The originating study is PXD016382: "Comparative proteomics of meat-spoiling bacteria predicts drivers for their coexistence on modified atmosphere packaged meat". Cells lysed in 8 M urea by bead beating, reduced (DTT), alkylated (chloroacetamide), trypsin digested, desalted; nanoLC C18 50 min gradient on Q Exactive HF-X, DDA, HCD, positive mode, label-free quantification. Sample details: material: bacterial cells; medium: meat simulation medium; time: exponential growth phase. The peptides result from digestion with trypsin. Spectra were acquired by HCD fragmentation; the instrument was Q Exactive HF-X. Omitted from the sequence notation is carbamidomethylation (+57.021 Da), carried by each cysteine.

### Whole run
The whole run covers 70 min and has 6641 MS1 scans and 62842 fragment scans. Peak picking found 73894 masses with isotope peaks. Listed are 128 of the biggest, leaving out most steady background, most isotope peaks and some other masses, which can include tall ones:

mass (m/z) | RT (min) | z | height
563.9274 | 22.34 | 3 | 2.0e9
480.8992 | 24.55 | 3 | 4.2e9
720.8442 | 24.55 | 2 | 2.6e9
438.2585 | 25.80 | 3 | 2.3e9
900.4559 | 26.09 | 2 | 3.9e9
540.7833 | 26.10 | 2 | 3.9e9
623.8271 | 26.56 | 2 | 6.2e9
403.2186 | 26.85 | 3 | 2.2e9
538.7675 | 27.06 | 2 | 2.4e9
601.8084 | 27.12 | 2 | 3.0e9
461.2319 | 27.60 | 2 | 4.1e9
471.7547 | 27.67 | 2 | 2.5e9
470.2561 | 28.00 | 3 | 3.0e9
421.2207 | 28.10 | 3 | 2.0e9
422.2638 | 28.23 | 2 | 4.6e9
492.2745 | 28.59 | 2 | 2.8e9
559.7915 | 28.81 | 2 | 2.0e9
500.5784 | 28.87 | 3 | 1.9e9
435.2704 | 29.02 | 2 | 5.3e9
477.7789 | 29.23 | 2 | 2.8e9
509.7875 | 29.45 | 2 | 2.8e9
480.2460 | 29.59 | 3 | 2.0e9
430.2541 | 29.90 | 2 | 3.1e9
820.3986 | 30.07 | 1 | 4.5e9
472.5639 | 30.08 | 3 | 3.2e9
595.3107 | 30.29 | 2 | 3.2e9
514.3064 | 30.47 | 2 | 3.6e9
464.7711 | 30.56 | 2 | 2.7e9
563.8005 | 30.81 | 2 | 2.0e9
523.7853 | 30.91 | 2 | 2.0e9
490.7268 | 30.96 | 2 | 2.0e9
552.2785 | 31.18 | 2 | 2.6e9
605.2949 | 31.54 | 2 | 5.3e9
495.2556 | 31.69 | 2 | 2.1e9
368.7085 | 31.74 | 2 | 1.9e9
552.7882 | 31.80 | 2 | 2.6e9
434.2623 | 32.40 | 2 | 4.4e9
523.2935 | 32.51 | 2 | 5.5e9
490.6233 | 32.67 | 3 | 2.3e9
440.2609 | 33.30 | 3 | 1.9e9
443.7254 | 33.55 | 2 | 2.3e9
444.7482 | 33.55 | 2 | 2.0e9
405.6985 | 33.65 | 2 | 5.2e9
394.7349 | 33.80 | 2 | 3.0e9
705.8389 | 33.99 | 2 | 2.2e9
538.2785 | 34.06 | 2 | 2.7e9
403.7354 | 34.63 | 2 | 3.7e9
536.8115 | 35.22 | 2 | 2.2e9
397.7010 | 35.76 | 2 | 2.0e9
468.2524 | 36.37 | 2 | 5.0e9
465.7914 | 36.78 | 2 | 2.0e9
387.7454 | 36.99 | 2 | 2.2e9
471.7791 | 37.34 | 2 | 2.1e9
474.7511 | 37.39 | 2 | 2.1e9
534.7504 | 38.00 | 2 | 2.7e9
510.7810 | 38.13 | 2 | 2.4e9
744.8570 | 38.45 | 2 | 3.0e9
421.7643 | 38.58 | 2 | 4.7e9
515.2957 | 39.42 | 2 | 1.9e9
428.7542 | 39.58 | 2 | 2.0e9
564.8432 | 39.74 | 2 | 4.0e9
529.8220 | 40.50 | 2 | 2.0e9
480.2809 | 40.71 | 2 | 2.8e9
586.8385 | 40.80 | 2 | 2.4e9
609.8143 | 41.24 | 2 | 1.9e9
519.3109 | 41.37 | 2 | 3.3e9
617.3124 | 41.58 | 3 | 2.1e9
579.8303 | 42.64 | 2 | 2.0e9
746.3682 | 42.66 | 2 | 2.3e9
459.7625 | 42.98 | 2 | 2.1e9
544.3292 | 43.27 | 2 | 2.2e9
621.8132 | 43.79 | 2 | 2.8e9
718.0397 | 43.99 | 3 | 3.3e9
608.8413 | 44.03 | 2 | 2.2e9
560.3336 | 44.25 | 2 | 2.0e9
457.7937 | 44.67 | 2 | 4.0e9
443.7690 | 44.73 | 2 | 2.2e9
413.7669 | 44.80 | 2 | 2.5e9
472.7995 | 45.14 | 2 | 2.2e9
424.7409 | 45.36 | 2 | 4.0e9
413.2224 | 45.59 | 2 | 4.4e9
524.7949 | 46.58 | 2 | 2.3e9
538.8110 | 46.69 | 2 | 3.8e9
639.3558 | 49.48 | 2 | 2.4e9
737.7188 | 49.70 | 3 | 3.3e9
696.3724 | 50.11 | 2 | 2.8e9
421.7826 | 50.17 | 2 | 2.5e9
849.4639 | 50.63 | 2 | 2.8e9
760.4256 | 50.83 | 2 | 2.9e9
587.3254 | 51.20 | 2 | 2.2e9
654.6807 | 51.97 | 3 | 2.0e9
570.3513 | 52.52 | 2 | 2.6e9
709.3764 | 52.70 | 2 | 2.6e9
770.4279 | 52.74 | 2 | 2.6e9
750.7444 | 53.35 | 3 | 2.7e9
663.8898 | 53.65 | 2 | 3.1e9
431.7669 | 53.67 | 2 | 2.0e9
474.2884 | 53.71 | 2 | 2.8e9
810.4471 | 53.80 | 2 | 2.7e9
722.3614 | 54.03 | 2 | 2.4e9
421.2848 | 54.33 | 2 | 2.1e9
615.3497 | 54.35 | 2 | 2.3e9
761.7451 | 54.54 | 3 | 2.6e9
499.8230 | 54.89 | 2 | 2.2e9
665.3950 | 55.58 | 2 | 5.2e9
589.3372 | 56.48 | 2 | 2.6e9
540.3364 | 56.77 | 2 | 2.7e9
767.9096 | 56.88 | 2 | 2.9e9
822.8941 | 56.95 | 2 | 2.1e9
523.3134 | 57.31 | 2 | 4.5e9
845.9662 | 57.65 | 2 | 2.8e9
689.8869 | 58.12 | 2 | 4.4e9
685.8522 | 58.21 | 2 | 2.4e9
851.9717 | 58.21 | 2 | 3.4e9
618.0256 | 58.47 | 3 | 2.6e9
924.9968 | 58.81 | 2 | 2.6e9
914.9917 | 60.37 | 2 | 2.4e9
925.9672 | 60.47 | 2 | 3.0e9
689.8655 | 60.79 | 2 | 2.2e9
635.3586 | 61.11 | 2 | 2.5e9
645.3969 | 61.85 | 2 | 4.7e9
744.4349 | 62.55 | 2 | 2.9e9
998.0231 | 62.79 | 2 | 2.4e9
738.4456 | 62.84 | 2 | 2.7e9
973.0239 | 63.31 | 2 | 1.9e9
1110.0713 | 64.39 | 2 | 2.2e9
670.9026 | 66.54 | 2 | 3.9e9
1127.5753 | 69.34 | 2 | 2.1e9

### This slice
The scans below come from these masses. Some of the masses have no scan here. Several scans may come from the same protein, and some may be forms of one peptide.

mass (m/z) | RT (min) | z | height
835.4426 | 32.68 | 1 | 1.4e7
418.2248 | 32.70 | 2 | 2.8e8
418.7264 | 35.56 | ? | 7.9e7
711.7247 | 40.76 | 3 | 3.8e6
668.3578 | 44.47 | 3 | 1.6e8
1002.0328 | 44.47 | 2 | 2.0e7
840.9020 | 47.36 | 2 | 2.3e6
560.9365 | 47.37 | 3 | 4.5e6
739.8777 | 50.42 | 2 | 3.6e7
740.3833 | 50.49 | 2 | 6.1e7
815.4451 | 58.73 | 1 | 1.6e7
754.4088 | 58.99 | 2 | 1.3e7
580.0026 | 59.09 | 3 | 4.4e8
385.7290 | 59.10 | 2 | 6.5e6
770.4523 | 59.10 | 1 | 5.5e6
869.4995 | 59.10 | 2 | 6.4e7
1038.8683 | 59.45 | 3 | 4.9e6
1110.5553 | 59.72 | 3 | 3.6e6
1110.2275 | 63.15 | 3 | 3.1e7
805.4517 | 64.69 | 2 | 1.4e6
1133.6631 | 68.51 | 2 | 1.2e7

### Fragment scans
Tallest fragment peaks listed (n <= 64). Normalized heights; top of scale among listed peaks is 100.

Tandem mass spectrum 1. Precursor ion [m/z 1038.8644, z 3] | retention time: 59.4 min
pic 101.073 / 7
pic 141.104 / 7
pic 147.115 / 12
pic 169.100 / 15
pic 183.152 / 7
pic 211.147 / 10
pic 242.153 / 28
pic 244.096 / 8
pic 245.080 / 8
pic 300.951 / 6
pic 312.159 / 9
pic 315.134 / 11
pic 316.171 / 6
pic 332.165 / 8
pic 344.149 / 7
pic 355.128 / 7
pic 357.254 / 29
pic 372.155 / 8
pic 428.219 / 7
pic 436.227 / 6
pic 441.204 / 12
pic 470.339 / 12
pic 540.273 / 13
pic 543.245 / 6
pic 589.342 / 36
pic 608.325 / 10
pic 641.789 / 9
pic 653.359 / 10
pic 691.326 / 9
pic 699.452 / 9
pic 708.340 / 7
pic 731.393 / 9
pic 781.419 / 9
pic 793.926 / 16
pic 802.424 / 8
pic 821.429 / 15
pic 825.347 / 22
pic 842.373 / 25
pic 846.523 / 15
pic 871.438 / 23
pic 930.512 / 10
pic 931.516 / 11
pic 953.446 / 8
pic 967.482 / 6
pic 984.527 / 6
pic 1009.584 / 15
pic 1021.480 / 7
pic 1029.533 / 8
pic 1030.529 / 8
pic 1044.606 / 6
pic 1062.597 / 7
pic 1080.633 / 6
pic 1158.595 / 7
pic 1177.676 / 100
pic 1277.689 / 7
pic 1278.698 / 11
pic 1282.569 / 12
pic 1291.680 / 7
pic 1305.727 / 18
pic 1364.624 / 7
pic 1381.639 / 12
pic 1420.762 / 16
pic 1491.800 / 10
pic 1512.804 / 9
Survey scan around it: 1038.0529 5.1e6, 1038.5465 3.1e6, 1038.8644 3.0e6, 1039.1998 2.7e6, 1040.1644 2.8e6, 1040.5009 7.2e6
Candidates, best first:
1. IADNEGNQPVDEVIQADGAPAYFTQLPIK at M+1 [strong, 90%]
2. IADNEGNQPVDEVIQ[+0.9840]ADGAPAYFTQLPIK [very weak, 10%]
Deamidation and a 13C precursor both add about 1 Da.
Source protein: Pyrrolidone-carboxylate peptidase (pcp, A0AAW9JSJ0)
Explained peaks (best match):
y1	147.115
y3	357.254
y4	470.339
y6	699.452
y7	846.523
y8	1009.584
y10	1177.676
y10++	589.342
y12	1305.727
y13	1420.762
y14	1491.800
b5	543.245
b8	842.373
b12	1282.569
b13	1381.639
y19-H2O++	1029.533
b8-NH3	825.347
b13-NH3	1364.624
AP-CO internal	141.104
AP internal	169.100
LP-CO internal	183.152
LP internal	211.147
IQ internal	242.153
NE internal	244.096
DE internal	245.080
PVD internal	312.159
QAD internal	315.134
PAY internal	332.165
VDE internal	344.149
QADG internal	372.155
IQAD internal	428.219
PVDE internal	441.204
PVDEV internal	540.273
PVDEVI internal	653.359
PAYFTQ internal	708.340
imm Q	101.073

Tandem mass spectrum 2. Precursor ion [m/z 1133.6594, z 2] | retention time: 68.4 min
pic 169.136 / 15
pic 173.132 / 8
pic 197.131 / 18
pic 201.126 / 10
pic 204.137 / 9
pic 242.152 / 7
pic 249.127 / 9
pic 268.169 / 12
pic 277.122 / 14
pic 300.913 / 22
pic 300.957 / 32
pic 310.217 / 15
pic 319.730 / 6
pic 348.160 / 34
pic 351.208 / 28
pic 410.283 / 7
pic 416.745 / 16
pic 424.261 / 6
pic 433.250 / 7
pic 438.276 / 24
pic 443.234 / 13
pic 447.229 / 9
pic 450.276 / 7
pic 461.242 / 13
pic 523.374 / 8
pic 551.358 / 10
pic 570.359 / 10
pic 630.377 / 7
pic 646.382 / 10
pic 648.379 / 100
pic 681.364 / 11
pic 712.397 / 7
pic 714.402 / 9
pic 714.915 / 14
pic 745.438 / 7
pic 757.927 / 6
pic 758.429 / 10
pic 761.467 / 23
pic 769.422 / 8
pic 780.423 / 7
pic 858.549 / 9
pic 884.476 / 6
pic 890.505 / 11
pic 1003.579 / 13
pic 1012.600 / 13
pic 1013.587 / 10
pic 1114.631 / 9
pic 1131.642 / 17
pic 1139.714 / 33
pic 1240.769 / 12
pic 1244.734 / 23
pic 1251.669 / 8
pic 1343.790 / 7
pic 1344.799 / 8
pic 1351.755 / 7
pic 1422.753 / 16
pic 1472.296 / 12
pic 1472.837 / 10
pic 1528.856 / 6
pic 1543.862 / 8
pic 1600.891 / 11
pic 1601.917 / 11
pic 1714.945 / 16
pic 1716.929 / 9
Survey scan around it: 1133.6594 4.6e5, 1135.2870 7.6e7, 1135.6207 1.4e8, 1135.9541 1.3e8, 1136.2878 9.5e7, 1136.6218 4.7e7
Candidates, best first:
1. GLAPVINGAEVIQLEIPTVFGK at M+1 [very strong, 98%]
Source protein: Pyrrolidone-carboxylate peptidase (pcp, A0AAW9JSJ0)
Explained peaks:
y2	204.137
y3	351.208
y4	450.276
y6	648.379
y7	761.467
y8	890.505
y9	1003.579
y10	1131.642
y11	1244.734
y12	1343.790
y13	1472.837
y14	1543.862
y15	1600.891
y19++	1012.600
b3	242.152
b5	438.276
b6	551.358
b17	1714.945
y4-NH3	433.250
y6-H2O	630.377
y10-NH3	1114.631
APV internal	268.169
PVI internal	310.217
PVIN internal	424.261
y12 iso1	1344.799

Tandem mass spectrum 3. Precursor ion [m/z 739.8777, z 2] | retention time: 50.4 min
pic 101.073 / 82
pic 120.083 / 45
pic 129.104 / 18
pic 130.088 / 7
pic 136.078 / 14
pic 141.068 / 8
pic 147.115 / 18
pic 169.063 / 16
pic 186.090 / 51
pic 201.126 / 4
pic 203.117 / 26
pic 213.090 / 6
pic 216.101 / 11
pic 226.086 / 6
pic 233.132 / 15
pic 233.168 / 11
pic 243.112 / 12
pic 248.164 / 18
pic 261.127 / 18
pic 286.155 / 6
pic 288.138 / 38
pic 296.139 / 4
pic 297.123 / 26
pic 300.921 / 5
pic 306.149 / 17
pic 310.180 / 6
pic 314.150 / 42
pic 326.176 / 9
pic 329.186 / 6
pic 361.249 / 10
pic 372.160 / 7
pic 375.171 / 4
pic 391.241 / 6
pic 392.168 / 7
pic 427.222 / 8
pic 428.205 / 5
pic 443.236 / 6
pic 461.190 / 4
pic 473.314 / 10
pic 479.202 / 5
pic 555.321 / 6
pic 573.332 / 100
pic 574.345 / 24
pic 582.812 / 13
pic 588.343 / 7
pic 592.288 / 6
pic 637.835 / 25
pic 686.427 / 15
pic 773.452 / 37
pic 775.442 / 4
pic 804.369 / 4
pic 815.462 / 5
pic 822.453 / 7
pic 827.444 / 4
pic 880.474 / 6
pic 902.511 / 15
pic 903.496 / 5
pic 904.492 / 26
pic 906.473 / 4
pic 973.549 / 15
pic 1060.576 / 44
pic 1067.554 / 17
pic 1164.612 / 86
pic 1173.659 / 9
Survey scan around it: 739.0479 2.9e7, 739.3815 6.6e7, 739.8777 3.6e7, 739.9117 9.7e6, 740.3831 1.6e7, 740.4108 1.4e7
Candidates, best first:
1. ANQPYMSLPDITK at M+1 [strong, 90%]
Source protein: Pyrrolidone-carboxylate peptidase (pcp, A0AAW9JSJ0)
Explained peaks:
y1	147.115
y2	248.164
y3	361.249
y5	573.332
y7	773.452
y8	904.492
y9	1067.554
y10	1164.612
y10++	582.812
b2	186.090
b3	314.150
y1-H2O	129.104
y1-NH3	130.088
y5-H2O	555.321
y11-H2O++	637.835
b2-NH3	169.063
b3-H2O	296.139
b3-NH3	297.123
a3	286.155
SL internal	201.126
PD internal	213.090
PY-CO internal	233.132
NQ internal	243.112
PY internal	261.127
LPD internal	326.176
PYM internal	392.168
PDIT internal	427.222
PYMS internal	479.202
PYMSL internal	592.288
imm Q	101.073
imm Y	136.078

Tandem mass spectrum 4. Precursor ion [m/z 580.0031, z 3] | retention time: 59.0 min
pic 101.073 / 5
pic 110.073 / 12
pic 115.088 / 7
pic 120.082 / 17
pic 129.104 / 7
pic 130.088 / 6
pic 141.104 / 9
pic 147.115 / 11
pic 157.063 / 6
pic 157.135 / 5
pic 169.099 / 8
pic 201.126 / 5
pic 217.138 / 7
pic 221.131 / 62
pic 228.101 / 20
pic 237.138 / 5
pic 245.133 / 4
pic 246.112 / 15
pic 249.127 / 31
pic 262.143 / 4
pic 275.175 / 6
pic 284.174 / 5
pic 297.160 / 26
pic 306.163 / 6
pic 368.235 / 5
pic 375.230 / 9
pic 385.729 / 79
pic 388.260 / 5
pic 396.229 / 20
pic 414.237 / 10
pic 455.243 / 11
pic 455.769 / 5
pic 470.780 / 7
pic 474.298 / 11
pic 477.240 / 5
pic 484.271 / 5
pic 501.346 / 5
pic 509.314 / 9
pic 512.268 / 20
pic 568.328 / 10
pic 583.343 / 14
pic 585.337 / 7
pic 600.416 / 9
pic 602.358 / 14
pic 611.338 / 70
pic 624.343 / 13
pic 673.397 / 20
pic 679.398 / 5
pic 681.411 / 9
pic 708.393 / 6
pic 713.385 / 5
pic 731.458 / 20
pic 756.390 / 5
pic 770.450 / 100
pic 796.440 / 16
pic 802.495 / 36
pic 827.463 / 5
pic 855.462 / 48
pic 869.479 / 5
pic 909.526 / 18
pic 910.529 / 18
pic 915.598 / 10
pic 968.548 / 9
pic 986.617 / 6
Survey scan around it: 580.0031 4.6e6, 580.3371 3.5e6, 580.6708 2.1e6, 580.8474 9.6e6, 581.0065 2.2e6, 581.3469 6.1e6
Candidates, best first:
1. GGFIHVPFIPAQVLDK [very strong, 99%]
Source protein: Pyrrolidone-carboxylate peptidase (pcp, A0AAW9JSJ0)
Explained peaks:
y1	147.115
y2	262.143
y3	375.230
y4	474.298
y5	602.358
y6	673.397
y7	770.450
y7++	385.729
b5	512.268
b6	611.338
b7	708.393
b8	855.462
b9	968.548
b15++	796.440
y1-H2O	129.104
y1-NH3	130.088
y5-NH3	585.337
b12-NH3++	624.343
a5	484.271
a6	583.343
a8	827.463
PA-CO internal	141.104
PA internal	169.099
PF-CO internal	217.138
HV internal	237.138
PF internal	245.133
PAQ internal	297.160
PAQV internal	396.229
GFIH internal	455.243
PAQVL internal	509.314
imm Q	101.073
imm H	110.073
imm F	120.082

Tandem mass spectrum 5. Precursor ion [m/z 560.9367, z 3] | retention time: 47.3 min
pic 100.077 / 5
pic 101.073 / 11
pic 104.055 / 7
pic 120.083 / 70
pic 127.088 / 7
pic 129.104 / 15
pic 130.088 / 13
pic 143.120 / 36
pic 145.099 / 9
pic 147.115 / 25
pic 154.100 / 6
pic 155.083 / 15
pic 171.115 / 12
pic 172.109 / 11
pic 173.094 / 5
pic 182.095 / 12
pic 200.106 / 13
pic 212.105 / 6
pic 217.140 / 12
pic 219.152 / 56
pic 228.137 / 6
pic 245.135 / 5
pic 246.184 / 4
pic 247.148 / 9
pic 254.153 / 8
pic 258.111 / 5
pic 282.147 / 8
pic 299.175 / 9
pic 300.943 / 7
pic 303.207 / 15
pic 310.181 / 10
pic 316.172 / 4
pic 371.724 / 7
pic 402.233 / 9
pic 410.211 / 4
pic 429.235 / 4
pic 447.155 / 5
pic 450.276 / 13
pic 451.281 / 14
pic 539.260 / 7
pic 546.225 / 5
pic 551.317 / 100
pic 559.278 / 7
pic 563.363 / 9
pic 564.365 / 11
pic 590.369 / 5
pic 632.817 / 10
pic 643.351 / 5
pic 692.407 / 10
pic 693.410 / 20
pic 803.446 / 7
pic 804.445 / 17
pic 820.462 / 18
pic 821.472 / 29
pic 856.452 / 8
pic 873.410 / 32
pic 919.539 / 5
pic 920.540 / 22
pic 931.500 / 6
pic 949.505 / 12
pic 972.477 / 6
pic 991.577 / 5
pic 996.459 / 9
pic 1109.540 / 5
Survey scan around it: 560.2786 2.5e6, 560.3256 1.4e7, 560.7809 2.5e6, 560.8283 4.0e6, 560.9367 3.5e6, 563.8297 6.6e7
Candidates, best first:
1. ATGPNMIDTADHYFK [strong, 90%]
Source protein: FtsX-like permease family protein (RAK27_01070, A0AAW9K4I5)
Explained peaks:
y1	147.115
y8	996.459
y9	1109.540
b2	173.094
y1-H2O	129.104
y1-NH3	130.088
b2-H2O	155.083
b3-H2O	212.105
a2	145.099
imm M	104.055
imm F	120.083

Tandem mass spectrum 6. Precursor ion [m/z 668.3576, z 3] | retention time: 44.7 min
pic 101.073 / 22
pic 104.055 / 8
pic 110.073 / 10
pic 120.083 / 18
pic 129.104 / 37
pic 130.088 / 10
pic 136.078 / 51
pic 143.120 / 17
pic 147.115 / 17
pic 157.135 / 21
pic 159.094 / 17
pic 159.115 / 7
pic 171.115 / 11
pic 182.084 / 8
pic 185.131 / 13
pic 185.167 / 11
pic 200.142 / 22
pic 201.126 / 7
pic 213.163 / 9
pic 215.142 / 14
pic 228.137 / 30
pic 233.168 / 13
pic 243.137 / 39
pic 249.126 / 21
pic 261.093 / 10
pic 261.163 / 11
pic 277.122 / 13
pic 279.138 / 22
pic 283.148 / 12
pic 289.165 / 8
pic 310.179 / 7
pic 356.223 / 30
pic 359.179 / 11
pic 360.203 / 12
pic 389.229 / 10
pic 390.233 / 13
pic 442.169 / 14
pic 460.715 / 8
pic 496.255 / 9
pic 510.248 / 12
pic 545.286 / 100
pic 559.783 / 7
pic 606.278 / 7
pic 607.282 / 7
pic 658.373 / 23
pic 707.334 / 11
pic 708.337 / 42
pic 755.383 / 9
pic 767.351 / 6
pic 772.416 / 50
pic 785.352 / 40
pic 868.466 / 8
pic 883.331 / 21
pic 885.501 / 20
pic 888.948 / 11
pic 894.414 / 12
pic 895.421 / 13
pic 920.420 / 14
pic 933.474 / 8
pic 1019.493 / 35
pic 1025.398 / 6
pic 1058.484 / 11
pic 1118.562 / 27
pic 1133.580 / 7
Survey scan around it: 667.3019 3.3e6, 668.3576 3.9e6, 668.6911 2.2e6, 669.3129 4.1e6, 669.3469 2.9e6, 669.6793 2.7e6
Candidates, best first:
1. AIEEHQPDVVLNIGQAGGR [very strong, 99%]
Source protein: Pyrrolidone-carboxylate peptidase (pcp, A0AAW9JSJ0)
Explained peaks:
y3	289.165
y4	360.203
y6	545.286
y7	658.373
y8	772.416
y9	885.501
b2	185.131
b6	708.337
b8	920.420
b8++	460.715
b9	1019.493
b9++	510.248
b10	1118.562
b10++	559.783
y8-NH3	755.383
y9-NH3	868.466
a2	157.135
imm Q	101.073
imm H	110.073

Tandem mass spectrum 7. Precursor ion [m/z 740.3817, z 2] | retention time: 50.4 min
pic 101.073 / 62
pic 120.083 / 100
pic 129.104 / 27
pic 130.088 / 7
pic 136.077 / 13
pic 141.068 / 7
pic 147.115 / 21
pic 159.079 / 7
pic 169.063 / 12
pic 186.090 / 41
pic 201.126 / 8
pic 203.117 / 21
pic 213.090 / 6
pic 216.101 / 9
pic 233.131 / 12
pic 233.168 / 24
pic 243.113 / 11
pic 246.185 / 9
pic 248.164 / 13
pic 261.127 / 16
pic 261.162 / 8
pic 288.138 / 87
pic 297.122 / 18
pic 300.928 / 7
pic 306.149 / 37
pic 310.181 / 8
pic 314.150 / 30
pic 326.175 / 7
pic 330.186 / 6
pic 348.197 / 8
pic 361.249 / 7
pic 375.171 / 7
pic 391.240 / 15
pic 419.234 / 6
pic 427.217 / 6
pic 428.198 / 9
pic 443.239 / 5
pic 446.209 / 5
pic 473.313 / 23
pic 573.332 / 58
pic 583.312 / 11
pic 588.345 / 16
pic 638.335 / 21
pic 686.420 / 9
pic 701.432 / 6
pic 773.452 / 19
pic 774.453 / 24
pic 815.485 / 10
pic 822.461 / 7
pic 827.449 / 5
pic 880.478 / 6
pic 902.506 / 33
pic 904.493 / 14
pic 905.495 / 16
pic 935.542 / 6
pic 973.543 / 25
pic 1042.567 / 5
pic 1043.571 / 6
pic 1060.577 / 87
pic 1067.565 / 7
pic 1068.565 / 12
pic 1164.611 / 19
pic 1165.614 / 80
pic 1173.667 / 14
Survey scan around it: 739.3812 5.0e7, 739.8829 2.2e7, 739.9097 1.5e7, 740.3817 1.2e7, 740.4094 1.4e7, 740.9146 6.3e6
Candidates, best first:
1. ANQPYMSLPDITK at M+2 [very strong, 99%]
Source protein: Pyrrolidone-carboxylate peptidase (pcp, A0AAW9JSJ0)
Explained peaks:
y1	147.115
y2	248.164
y3	361.249
y5	573.332
y6	686.420
y7	773.452
y8	904.493
y9	1067.565
y10	1164.611
b2	186.090
b3	314.150
y1-H2O	129.104
y1-NH3	130.088
b2-NH3	169.063
b3-NH3	297.122
LPD internal	326.175
imm Q	101.073
imm Y	136.077
y7 iso1	774.453
y8 iso1	905.495
y9 iso1	1068.565
y10 iso1	1165.614

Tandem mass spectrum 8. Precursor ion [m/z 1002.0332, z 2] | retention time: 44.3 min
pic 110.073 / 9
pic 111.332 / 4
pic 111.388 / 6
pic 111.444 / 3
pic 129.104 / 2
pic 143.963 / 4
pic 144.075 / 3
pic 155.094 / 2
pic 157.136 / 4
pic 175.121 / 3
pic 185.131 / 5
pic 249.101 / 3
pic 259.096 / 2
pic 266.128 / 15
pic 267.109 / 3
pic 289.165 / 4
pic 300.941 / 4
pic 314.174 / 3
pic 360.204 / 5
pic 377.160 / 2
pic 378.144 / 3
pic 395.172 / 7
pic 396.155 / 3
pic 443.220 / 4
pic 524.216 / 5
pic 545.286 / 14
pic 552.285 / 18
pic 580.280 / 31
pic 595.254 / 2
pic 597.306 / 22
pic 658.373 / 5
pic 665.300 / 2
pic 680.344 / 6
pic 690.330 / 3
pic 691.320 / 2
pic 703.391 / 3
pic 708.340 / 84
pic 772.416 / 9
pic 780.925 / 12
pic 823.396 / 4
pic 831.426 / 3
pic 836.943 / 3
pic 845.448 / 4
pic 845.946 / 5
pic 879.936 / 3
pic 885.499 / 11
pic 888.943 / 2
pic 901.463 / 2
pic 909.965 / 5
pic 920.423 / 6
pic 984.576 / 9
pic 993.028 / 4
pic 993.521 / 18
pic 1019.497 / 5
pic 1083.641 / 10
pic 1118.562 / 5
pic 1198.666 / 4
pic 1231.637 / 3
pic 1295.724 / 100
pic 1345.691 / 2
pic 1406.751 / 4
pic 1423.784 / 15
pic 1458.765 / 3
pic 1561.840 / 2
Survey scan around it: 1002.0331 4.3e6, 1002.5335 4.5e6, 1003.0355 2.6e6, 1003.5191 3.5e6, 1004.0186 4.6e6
Same neutral mass as scan 6, in a different charge state and at about the same time. The peaks in common include that scan's b9, b10, y3, y4, y6, y7, y8 and y9.
Candidates, best first:
1. AIEEHQPDVVLNIGQAGGR [very strong, 99%]
Source protein: Pyrrolidone-carboxylate peptidase (pcp, A0AAW9JSJ0)
Explained peaks:
y1	175.121
y3	289.165
y4	360.204
y6	545.286
y7	658.373
y8	772.416
y9	885.499
y10	984.576
y11	1083.641
y12	1198.666
y13	1295.724
y14	1423.784
y15++	780.925
y16++	845.448
y17++	909.965
b2	185.131
b3	314.174
b4	443.220
b5	580.280
b6	708.340
b8	920.423
b9	1019.497
b10	1118.562
b11	1231.637
b12	1345.691
b13	1458.765
y14-NH3	1406.751
y14-H2O++	703.391
y17-NH3++	901.463
b6-H2O	690.330
b6-NH3	691.320
a2	157.136
a5	552.285
a6	680.344
precursor-H2O++	993.028
precursor-NH3++	993.521
EE internal	259.096
HQ internal	266.128
EHQ-H2O internal	377.160
EEH-H2O internal	378.144
EHQ internal	395.172
EEH internal	396.155
EEHQ internal	524.216
imm H	110.073
y16++ iso1	845.946

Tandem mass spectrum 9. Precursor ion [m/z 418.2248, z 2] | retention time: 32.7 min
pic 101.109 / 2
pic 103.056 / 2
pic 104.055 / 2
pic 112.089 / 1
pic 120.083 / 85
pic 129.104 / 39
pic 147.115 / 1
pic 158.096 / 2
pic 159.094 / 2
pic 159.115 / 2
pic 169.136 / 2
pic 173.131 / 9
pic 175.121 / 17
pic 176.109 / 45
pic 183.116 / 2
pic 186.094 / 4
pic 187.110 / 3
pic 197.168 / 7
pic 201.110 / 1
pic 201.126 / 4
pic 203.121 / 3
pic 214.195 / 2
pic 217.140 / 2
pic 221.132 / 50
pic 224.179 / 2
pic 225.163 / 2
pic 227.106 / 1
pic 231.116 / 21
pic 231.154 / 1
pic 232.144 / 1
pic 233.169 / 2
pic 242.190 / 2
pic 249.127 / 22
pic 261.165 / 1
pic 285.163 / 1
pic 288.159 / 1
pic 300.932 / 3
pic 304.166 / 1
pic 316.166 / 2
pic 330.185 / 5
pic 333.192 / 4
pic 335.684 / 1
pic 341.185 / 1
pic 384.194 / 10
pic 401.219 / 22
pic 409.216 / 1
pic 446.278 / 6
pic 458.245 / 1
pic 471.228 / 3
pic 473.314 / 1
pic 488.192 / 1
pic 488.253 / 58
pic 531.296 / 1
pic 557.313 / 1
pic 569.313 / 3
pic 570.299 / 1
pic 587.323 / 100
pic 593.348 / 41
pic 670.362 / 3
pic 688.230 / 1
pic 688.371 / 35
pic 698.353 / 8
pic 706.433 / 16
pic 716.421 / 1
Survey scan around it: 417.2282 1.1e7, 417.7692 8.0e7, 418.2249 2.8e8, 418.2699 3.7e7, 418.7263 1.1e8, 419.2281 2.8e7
Candidates, best first:
1. FTVSPER [very strong, 99%]
Source protein: Pyrrolidone-carboxylate peptidase (pcp, A0AAW9JSJ0)
Explained peaks:
y1	175.121
y2	304.166
y3	401.219
y4	488.253
y5	587.323
y6	688.371
b2	249.127
y1-NH3	158.096
y3-NH3	384.194
y4-NH3	471.228
y5-H2O	569.313
y5-NH3	570.299
y5-H2O++	285.163
y6-H2O	670.362
y6-H2O++	335.684
b2-H2O	231.116
b3-H2O	330.185
a2	221.132
precursor-H2O++	409.216
VS-CO internal	159.115
TV-CO internal	173.131
TV-H2O internal	183.116
VS internal	187.110
TV internal	201.126
PE internal	227.106
TVS internal	288.159
imm R-NH3	112.089
imm F	120.083
Probable second peptide in the scan: KIFITGR, charge 2, m/z 417.77; its peaks: y2 232.144, b2 242.190, y3 333.192, y4 446.278, y5 593.348, y6 706.433

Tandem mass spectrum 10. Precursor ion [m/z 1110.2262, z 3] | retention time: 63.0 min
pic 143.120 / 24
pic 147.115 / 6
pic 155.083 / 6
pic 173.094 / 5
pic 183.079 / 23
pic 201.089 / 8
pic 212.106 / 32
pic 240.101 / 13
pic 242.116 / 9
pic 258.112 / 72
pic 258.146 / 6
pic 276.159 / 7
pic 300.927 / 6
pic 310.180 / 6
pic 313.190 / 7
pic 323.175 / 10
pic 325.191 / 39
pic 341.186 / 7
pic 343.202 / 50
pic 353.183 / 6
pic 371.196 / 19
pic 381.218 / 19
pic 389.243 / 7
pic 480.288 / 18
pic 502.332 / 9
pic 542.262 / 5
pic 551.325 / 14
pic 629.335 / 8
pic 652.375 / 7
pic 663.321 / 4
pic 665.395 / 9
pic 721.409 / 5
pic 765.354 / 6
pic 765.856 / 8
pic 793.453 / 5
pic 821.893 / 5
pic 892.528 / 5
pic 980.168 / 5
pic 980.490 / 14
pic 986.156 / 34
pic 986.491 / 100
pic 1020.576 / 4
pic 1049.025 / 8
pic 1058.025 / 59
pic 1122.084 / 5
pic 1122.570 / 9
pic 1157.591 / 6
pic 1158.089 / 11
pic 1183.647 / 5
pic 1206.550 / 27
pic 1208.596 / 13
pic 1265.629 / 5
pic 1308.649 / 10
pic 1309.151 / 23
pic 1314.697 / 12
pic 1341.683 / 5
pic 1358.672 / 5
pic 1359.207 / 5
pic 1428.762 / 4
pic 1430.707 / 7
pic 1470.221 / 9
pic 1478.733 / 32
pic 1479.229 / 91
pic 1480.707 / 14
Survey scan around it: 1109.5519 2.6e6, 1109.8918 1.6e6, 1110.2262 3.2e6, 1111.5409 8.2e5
Candidates, best first:
1. EAGIPGSVSNTAGTFVCN[+0.9840]HIMYQVQYLIEK at M+1 [moderate, 80%]
2. EAGIPGSVSN[+0.9840]TAGTFVCNHIMYQVQYLIEK at M+1 [very weak, 10%]
Source protein: Pyrrolidone-carboxylate peptidase (pcp, A0AAW9JSJ0)
Explained peaks (best match):
y1	147.115
y2	276.159
y3	389.243
y4	502.332
y5	665.395
y6	793.453
y7	892.528
y8	1020.576
y9	1183.647
y10	1314.697
y18++	1122.570
y19++	1158.089
y20++	1208.596
y21++	1265.629
y22++	1309.151
y23++	1358.672
y25++	1430.707
y26++	1479.229
b2	201.089
b3	258.112
b4	371.196
y2-H2O	258.146
y26-H2O++	1470.221
b2-H2O	183.079
b3-H2O	240.101
b4-H2O	353.183
a2	173.094
a4	343.202
PGS internal	242.116
GIPG internal	325.191
PGSV internal	341.186
PGSVSN internal	542.262

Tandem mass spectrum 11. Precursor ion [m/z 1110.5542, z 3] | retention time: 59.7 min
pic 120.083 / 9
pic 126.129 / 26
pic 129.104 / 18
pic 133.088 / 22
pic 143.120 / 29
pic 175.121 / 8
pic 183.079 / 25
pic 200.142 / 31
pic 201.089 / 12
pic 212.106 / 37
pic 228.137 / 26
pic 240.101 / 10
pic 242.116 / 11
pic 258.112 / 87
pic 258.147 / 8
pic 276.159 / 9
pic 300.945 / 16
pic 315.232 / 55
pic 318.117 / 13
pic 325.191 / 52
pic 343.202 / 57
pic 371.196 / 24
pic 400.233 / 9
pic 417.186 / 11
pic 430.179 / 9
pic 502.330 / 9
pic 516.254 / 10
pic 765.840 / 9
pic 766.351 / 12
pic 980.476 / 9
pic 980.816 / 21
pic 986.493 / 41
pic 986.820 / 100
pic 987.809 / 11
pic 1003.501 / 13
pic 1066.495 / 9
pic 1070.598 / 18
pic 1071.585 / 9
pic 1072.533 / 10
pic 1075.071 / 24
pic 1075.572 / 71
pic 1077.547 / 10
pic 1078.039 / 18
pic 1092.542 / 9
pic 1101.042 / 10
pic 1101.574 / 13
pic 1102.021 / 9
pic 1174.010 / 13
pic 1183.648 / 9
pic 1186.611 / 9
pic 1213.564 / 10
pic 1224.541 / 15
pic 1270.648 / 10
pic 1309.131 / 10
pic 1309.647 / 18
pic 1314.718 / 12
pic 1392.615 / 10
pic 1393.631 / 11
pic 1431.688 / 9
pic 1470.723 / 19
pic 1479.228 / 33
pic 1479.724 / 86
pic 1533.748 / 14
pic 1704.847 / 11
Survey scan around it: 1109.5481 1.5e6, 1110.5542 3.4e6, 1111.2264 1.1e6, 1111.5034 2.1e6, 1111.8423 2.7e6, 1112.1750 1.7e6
Candidates, best first:
1. EAGIPGSVSNTAGTFVCN[+0.9840]HIMYQVQYLIEK at M+2 [very weak, 35%]
2. EAGIPGSVSN[+0.9840]TAGTFVCNHIMYQVQYLIEK at M+2 [very weak, 25%]
Source protein: Pyrrolidone-carboxylate peptidase (pcp, A0AAW9JSJ0), if the peptide is right
Explained peaks (best match):
y2	276.159
y4	502.330
y9	1183.648
y22++	1309.131
y26++	1479.228
b2	201.089
b3	258.112
b4	371.196
y1-H2O	129.104
y2-H2O	258.147
b2-H2O	183.079
b3-H2O	240.101
a4	343.202
imm F	120.083
y26++ iso1	1479.724

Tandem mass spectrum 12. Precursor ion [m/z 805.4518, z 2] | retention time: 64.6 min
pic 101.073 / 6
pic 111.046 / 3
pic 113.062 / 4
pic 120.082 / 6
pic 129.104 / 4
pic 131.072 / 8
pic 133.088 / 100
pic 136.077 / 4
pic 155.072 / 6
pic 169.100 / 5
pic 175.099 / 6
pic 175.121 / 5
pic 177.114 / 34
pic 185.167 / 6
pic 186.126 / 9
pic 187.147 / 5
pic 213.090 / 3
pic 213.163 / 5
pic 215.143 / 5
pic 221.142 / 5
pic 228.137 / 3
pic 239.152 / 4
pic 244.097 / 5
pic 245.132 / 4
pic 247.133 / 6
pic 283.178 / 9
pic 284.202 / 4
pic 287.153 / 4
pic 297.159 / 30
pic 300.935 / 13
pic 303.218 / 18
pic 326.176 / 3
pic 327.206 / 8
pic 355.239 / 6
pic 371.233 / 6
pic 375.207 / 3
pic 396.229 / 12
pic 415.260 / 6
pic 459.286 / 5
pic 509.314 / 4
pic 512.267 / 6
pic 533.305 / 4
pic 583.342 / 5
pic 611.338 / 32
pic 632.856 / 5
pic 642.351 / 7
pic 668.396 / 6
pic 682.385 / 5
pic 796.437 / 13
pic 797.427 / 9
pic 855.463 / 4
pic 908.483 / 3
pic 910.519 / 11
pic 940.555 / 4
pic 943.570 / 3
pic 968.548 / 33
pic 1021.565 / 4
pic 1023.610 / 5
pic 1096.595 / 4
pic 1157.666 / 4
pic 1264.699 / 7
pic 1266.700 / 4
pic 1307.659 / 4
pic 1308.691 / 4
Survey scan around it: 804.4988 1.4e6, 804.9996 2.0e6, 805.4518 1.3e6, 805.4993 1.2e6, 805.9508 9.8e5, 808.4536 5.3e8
Compared with scan 4, the neutral mass is about 128.10 Da lighter. Shared peaks include that scan's b5, b6, b8 and b9. Moved by the same mass: that scan's y3 to 247.133 (y2 here), y7 to 642.351 (y6 here).
Candidates, best first:
1. GGFIHVPFIPAQVLD [very strong, 99%]
Source protein: Pyrrolidone-carboxylate peptidase (pcp, A0AAW9JSJ0)
Explained peaks:
y2	247.133
y6	642.351
b4	375.207
b5	512.267
b6	611.338
b8	855.463
b9	968.548
b10++	533.305
b12	1264.699
b12++	632.856
b13++	682.385
a6	583.342
a9	940.555
precursor-H2O++	796.437
PAQ internal	297.159
PAQV internal	396.229
PAQVL internal	509.314
imm Q	101.073
imm F	120.082

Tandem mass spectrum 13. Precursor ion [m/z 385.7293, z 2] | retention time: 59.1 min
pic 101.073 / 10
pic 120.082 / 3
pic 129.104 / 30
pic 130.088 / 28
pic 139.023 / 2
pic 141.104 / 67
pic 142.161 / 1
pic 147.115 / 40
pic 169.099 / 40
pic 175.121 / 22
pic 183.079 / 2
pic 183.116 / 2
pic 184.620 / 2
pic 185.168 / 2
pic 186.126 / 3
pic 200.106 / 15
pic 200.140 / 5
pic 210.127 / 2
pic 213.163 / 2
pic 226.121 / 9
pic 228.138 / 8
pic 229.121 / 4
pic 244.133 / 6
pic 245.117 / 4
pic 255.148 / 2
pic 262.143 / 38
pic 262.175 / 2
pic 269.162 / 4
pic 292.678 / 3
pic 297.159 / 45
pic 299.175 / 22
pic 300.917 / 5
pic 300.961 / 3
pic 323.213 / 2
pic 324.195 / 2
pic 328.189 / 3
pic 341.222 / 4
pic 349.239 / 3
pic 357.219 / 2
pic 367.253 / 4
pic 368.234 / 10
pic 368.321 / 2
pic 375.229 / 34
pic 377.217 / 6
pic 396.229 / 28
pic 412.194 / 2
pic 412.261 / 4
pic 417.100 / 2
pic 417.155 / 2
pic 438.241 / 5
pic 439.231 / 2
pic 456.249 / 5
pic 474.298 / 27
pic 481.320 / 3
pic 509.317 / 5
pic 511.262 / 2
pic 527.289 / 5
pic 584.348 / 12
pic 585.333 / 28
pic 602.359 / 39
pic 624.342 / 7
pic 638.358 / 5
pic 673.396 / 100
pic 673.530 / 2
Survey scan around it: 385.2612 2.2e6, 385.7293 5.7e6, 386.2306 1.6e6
Relative to scan 4, this peptide measures about 967.54 Da lighter. The two peak together, so the shorter may have broken off the longer in the ion source. Recurring here: scan 4's y1, y2, y3, y4, y5 and y6.
Candidates, best first:
1. PAQVLDK [very strong, 99%]
Source protein: Pyrrolidone-carboxylate peptidase (pcp, A0AAW9JSJ0)
Explained peaks:
y1	147.115
y2	262.143
y3	375.229
y4	474.298
y5	602.359
y6	673.396
b2	169.099
b3	297.159
b4	396.229
b5	509.317
b6	624.342
y1-H2O	129.104
y1-NH3	130.088
y2-H2O	244.133
y2-NH3	245.117
y3-H2O	357.219
y5-H2O	584.348
y5-NH3	585.333
y5-H2O++	292.678
a2	141.104
a3	269.162
a4	368.234
a5	481.320
precursor-NH3++	377.217
VL-CO internal	185.168
AQ internal	200.106
QV-CO internal	200.140
VL internal	213.163
QV internal	228.138
LD internal	229.121
AQV internal	299.175
VLD internal	328.189
QVL internal	341.222
AQVL internal	412.261
QVLD internal	456.249
imm Q	101.073

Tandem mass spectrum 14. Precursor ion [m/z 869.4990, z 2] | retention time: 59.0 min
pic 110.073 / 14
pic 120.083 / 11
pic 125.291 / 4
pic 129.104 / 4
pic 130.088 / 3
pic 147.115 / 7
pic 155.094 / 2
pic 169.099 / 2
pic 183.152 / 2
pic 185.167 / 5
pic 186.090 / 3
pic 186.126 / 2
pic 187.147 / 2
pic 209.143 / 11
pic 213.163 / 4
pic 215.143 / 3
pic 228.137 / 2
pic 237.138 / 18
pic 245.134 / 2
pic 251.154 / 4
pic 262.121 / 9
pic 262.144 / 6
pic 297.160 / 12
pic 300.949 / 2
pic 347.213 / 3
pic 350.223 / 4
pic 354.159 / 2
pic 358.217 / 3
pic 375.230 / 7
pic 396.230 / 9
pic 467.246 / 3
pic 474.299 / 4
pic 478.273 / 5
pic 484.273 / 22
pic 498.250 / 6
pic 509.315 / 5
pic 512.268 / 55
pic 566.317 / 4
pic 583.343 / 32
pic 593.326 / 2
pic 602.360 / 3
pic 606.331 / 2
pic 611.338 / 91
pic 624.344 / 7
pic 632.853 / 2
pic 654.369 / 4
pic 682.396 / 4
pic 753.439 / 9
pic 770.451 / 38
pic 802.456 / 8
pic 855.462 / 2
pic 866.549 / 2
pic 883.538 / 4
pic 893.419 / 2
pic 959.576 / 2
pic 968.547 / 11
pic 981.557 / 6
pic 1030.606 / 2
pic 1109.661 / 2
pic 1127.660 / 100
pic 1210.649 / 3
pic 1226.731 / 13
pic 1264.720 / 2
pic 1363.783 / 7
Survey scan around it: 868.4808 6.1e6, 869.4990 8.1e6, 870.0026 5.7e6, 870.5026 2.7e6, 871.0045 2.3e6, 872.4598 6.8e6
Same neutral mass as scan 4, at another charge and at about the same time. Shared peaks include that scan's b8, b9, y1, y2, y3, y4, y5 and y7.
Candidates, best first:
1. GGFIHVPFIPAQVLDK [very strong, 99%]
Source protein: Pyrrolidone-carboxylate peptidase (pcp, A0AAW9JSJ0)
Explained peaks:
y1	147.115
y2	262.144
y3	375.230
y4	474.299
y5	602.360
y7	770.451
y8	883.538
y9	1030.606
y10	1127.660
y11	1226.731
y12	1363.783
y12++	682.396
b3	262.121
b5	512.268
b6	611.338
b8	855.462
b9	968.547
b12++	632.853
y1-H2O	129.104
y1-NH3	130.088
b6-H2O	593.326
b12-NH3++	624.344
a5	484.273
a6	583.343
PA internal	169.099
VL-CO internal	185.167
HV-CO internal	209.143
VL internal	213.163
QV internal	228.137
HV internal	237.138
IH internal	251.154
PAQ internal	297.160
IHV internal	350.223
PFI internal	358.217
PAQV internal	396.230
PAQVL internal	509.315
PFIPAQ internal	654.369
imm H	110.073
imm F	120.083

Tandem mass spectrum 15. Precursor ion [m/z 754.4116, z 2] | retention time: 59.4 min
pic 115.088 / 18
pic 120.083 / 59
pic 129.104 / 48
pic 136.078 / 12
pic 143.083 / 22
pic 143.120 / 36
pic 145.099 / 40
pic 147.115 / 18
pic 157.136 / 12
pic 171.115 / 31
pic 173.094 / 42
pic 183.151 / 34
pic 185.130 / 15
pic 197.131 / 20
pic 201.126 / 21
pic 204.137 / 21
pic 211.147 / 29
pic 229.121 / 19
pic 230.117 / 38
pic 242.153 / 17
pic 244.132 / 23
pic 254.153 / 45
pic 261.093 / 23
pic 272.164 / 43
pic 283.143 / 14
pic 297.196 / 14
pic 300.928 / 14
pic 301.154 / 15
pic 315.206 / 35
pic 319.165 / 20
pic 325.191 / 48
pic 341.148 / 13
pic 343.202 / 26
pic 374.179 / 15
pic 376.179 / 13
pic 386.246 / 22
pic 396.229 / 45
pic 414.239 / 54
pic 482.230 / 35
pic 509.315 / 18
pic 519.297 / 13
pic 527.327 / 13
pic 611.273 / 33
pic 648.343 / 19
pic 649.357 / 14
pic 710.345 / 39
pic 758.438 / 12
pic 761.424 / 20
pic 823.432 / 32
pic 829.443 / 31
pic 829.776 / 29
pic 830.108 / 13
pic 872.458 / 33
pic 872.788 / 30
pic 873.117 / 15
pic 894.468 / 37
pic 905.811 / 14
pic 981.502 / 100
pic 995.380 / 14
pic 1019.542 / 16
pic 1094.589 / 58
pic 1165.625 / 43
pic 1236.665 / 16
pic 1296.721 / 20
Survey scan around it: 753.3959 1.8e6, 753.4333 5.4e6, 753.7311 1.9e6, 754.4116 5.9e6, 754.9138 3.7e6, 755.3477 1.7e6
Candidates, best first:
1. GLTAAISAIVEYDGK [very strong, 99%]
Source protein: Pyrrolidone-carboxylate peptidase (pcp, A0AAW9JSJ0)
Explained peaks:
y1	147.115
y2	204.137
y3	319.165
y4	482.230
y5	611.273
y6	710.345
y7	823.432
y8	894.468
y9	981.502
y10	1094.589
y11	1165.625
y12	1236.665
b2	171.115
b3	272.164
b4	343.202
b5	414.239
b6	527.327
y1-H2O	129.104
y3-H2O	301.154
b3-H2O	254.153
b4-H2O	325.191
b5-H2O	396.229
b6-H2O	509.315
a2	143.120
a4	315.206
a5	386.246
AA-CO internal	115.088
AA internal	143.083
TA-CO internal	145.099
AI-CO internal	157.136
TA internal	173.094
AI internal	185.130
IS internal	201.126
VE internal	229.121
TAA internal	244.132
imm Y	136.078

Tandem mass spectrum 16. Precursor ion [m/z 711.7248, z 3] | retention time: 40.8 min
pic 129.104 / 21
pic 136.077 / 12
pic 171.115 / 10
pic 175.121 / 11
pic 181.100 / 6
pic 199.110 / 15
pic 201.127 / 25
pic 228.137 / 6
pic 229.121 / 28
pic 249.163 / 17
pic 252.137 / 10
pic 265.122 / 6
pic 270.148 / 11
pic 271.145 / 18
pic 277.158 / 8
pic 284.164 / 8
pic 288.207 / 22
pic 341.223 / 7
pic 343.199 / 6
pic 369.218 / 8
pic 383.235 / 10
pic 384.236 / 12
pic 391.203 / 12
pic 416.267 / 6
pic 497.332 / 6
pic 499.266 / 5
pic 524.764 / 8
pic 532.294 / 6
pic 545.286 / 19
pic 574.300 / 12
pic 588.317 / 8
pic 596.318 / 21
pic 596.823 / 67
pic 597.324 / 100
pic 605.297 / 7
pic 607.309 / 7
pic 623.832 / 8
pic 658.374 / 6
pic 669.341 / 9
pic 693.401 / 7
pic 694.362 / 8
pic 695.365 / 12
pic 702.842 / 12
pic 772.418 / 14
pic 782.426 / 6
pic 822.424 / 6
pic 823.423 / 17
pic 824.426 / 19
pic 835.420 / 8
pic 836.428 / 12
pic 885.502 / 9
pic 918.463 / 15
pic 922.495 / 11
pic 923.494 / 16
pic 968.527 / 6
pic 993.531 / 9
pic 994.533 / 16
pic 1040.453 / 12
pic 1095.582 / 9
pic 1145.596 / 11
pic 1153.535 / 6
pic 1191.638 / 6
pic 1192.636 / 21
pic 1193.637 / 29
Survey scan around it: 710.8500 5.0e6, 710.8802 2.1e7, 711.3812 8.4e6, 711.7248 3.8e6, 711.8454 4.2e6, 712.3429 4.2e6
Candidates, best first:
1. KAIEEHQPDVVLNIGQAGGR at M+2 [strong, 90%]
Source protein: Pyrrolidone-carboxylate peptidase (pcp, A0AAW9JSJ0)
Explained peaks:
y1	175.121
y6	545.286
y7	658.374
y8	772.418
y9	885.502
b9++	524.764
b10++	574.300
b11++	623.832
b5-H2O++	277.158

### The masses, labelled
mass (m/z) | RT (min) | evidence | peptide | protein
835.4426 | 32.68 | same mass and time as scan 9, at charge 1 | FTVSPER | pcp
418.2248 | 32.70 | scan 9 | FTVSPER | pcp
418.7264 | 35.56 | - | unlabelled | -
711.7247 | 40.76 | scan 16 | KAIEEHQPDVVLNIGQAGGR at M+2 | pcp
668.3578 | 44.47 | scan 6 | AIEEHQPDVVLNIGQAGGR | pcp
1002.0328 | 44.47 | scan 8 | AIEEHQPDVVLNIGQAGGR | pcp
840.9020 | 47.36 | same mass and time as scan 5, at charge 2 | ATGPNMIDTADHYFK | FtsX-like permease family protein (A0AAW9K4I5)
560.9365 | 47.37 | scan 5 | ATGPNMIDTADHYFK | FtsX-like permease family protein (A0AAW9K4I5)
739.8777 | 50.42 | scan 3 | ANQPYMSLPDITK at M+1 | pcp
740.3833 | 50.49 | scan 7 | ANQPYMSLPDITK at M+2 | pcp
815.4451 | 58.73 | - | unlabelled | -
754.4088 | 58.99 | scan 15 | GLTAAISAIVEYDGK | pcp
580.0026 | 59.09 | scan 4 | GGFIHVPFIPAQVLDK | pcp
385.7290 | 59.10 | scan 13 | PAQVLDK | pcp
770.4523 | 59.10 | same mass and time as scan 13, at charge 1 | PAQVLDK | pcp
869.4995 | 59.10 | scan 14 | GGFIHVPFIPAQVLDK | pcp
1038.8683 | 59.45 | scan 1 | IADNEGNQPVDEVIQADGAPAYFTQLPIK at M+1 | pcp
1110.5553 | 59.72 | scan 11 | EAGIPGSVSNTAGTFVCN[+0.9840]HIMYQVQYLIEK at M+2 (only a guess) | pcp, if the peptide is right
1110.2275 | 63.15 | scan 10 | EAGIPGSVSNTAGTFVCN[+0.9840]HIMYQVQYLIEK at M+1 (uncertain) | pcp
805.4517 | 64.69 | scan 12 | GGFIHVPFIPAQVLD | pcp
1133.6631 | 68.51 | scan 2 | GLAPVINGAEVIQLEIPTVFGK at M+1 | pcp

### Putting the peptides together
- Scans 1, 2, 3, 4, 6, 7, 8, 9, 10, 12, 13, 14, 15 and 16: 11 peptides of Pyrrolidone-carboxylate peptidase (pcp, A0AAW9JSJ0). These scans cover residues 25-46, 53-79, 89-117, 125-154 and 161-204 of its 215 residues. Scan 11 may belong here too.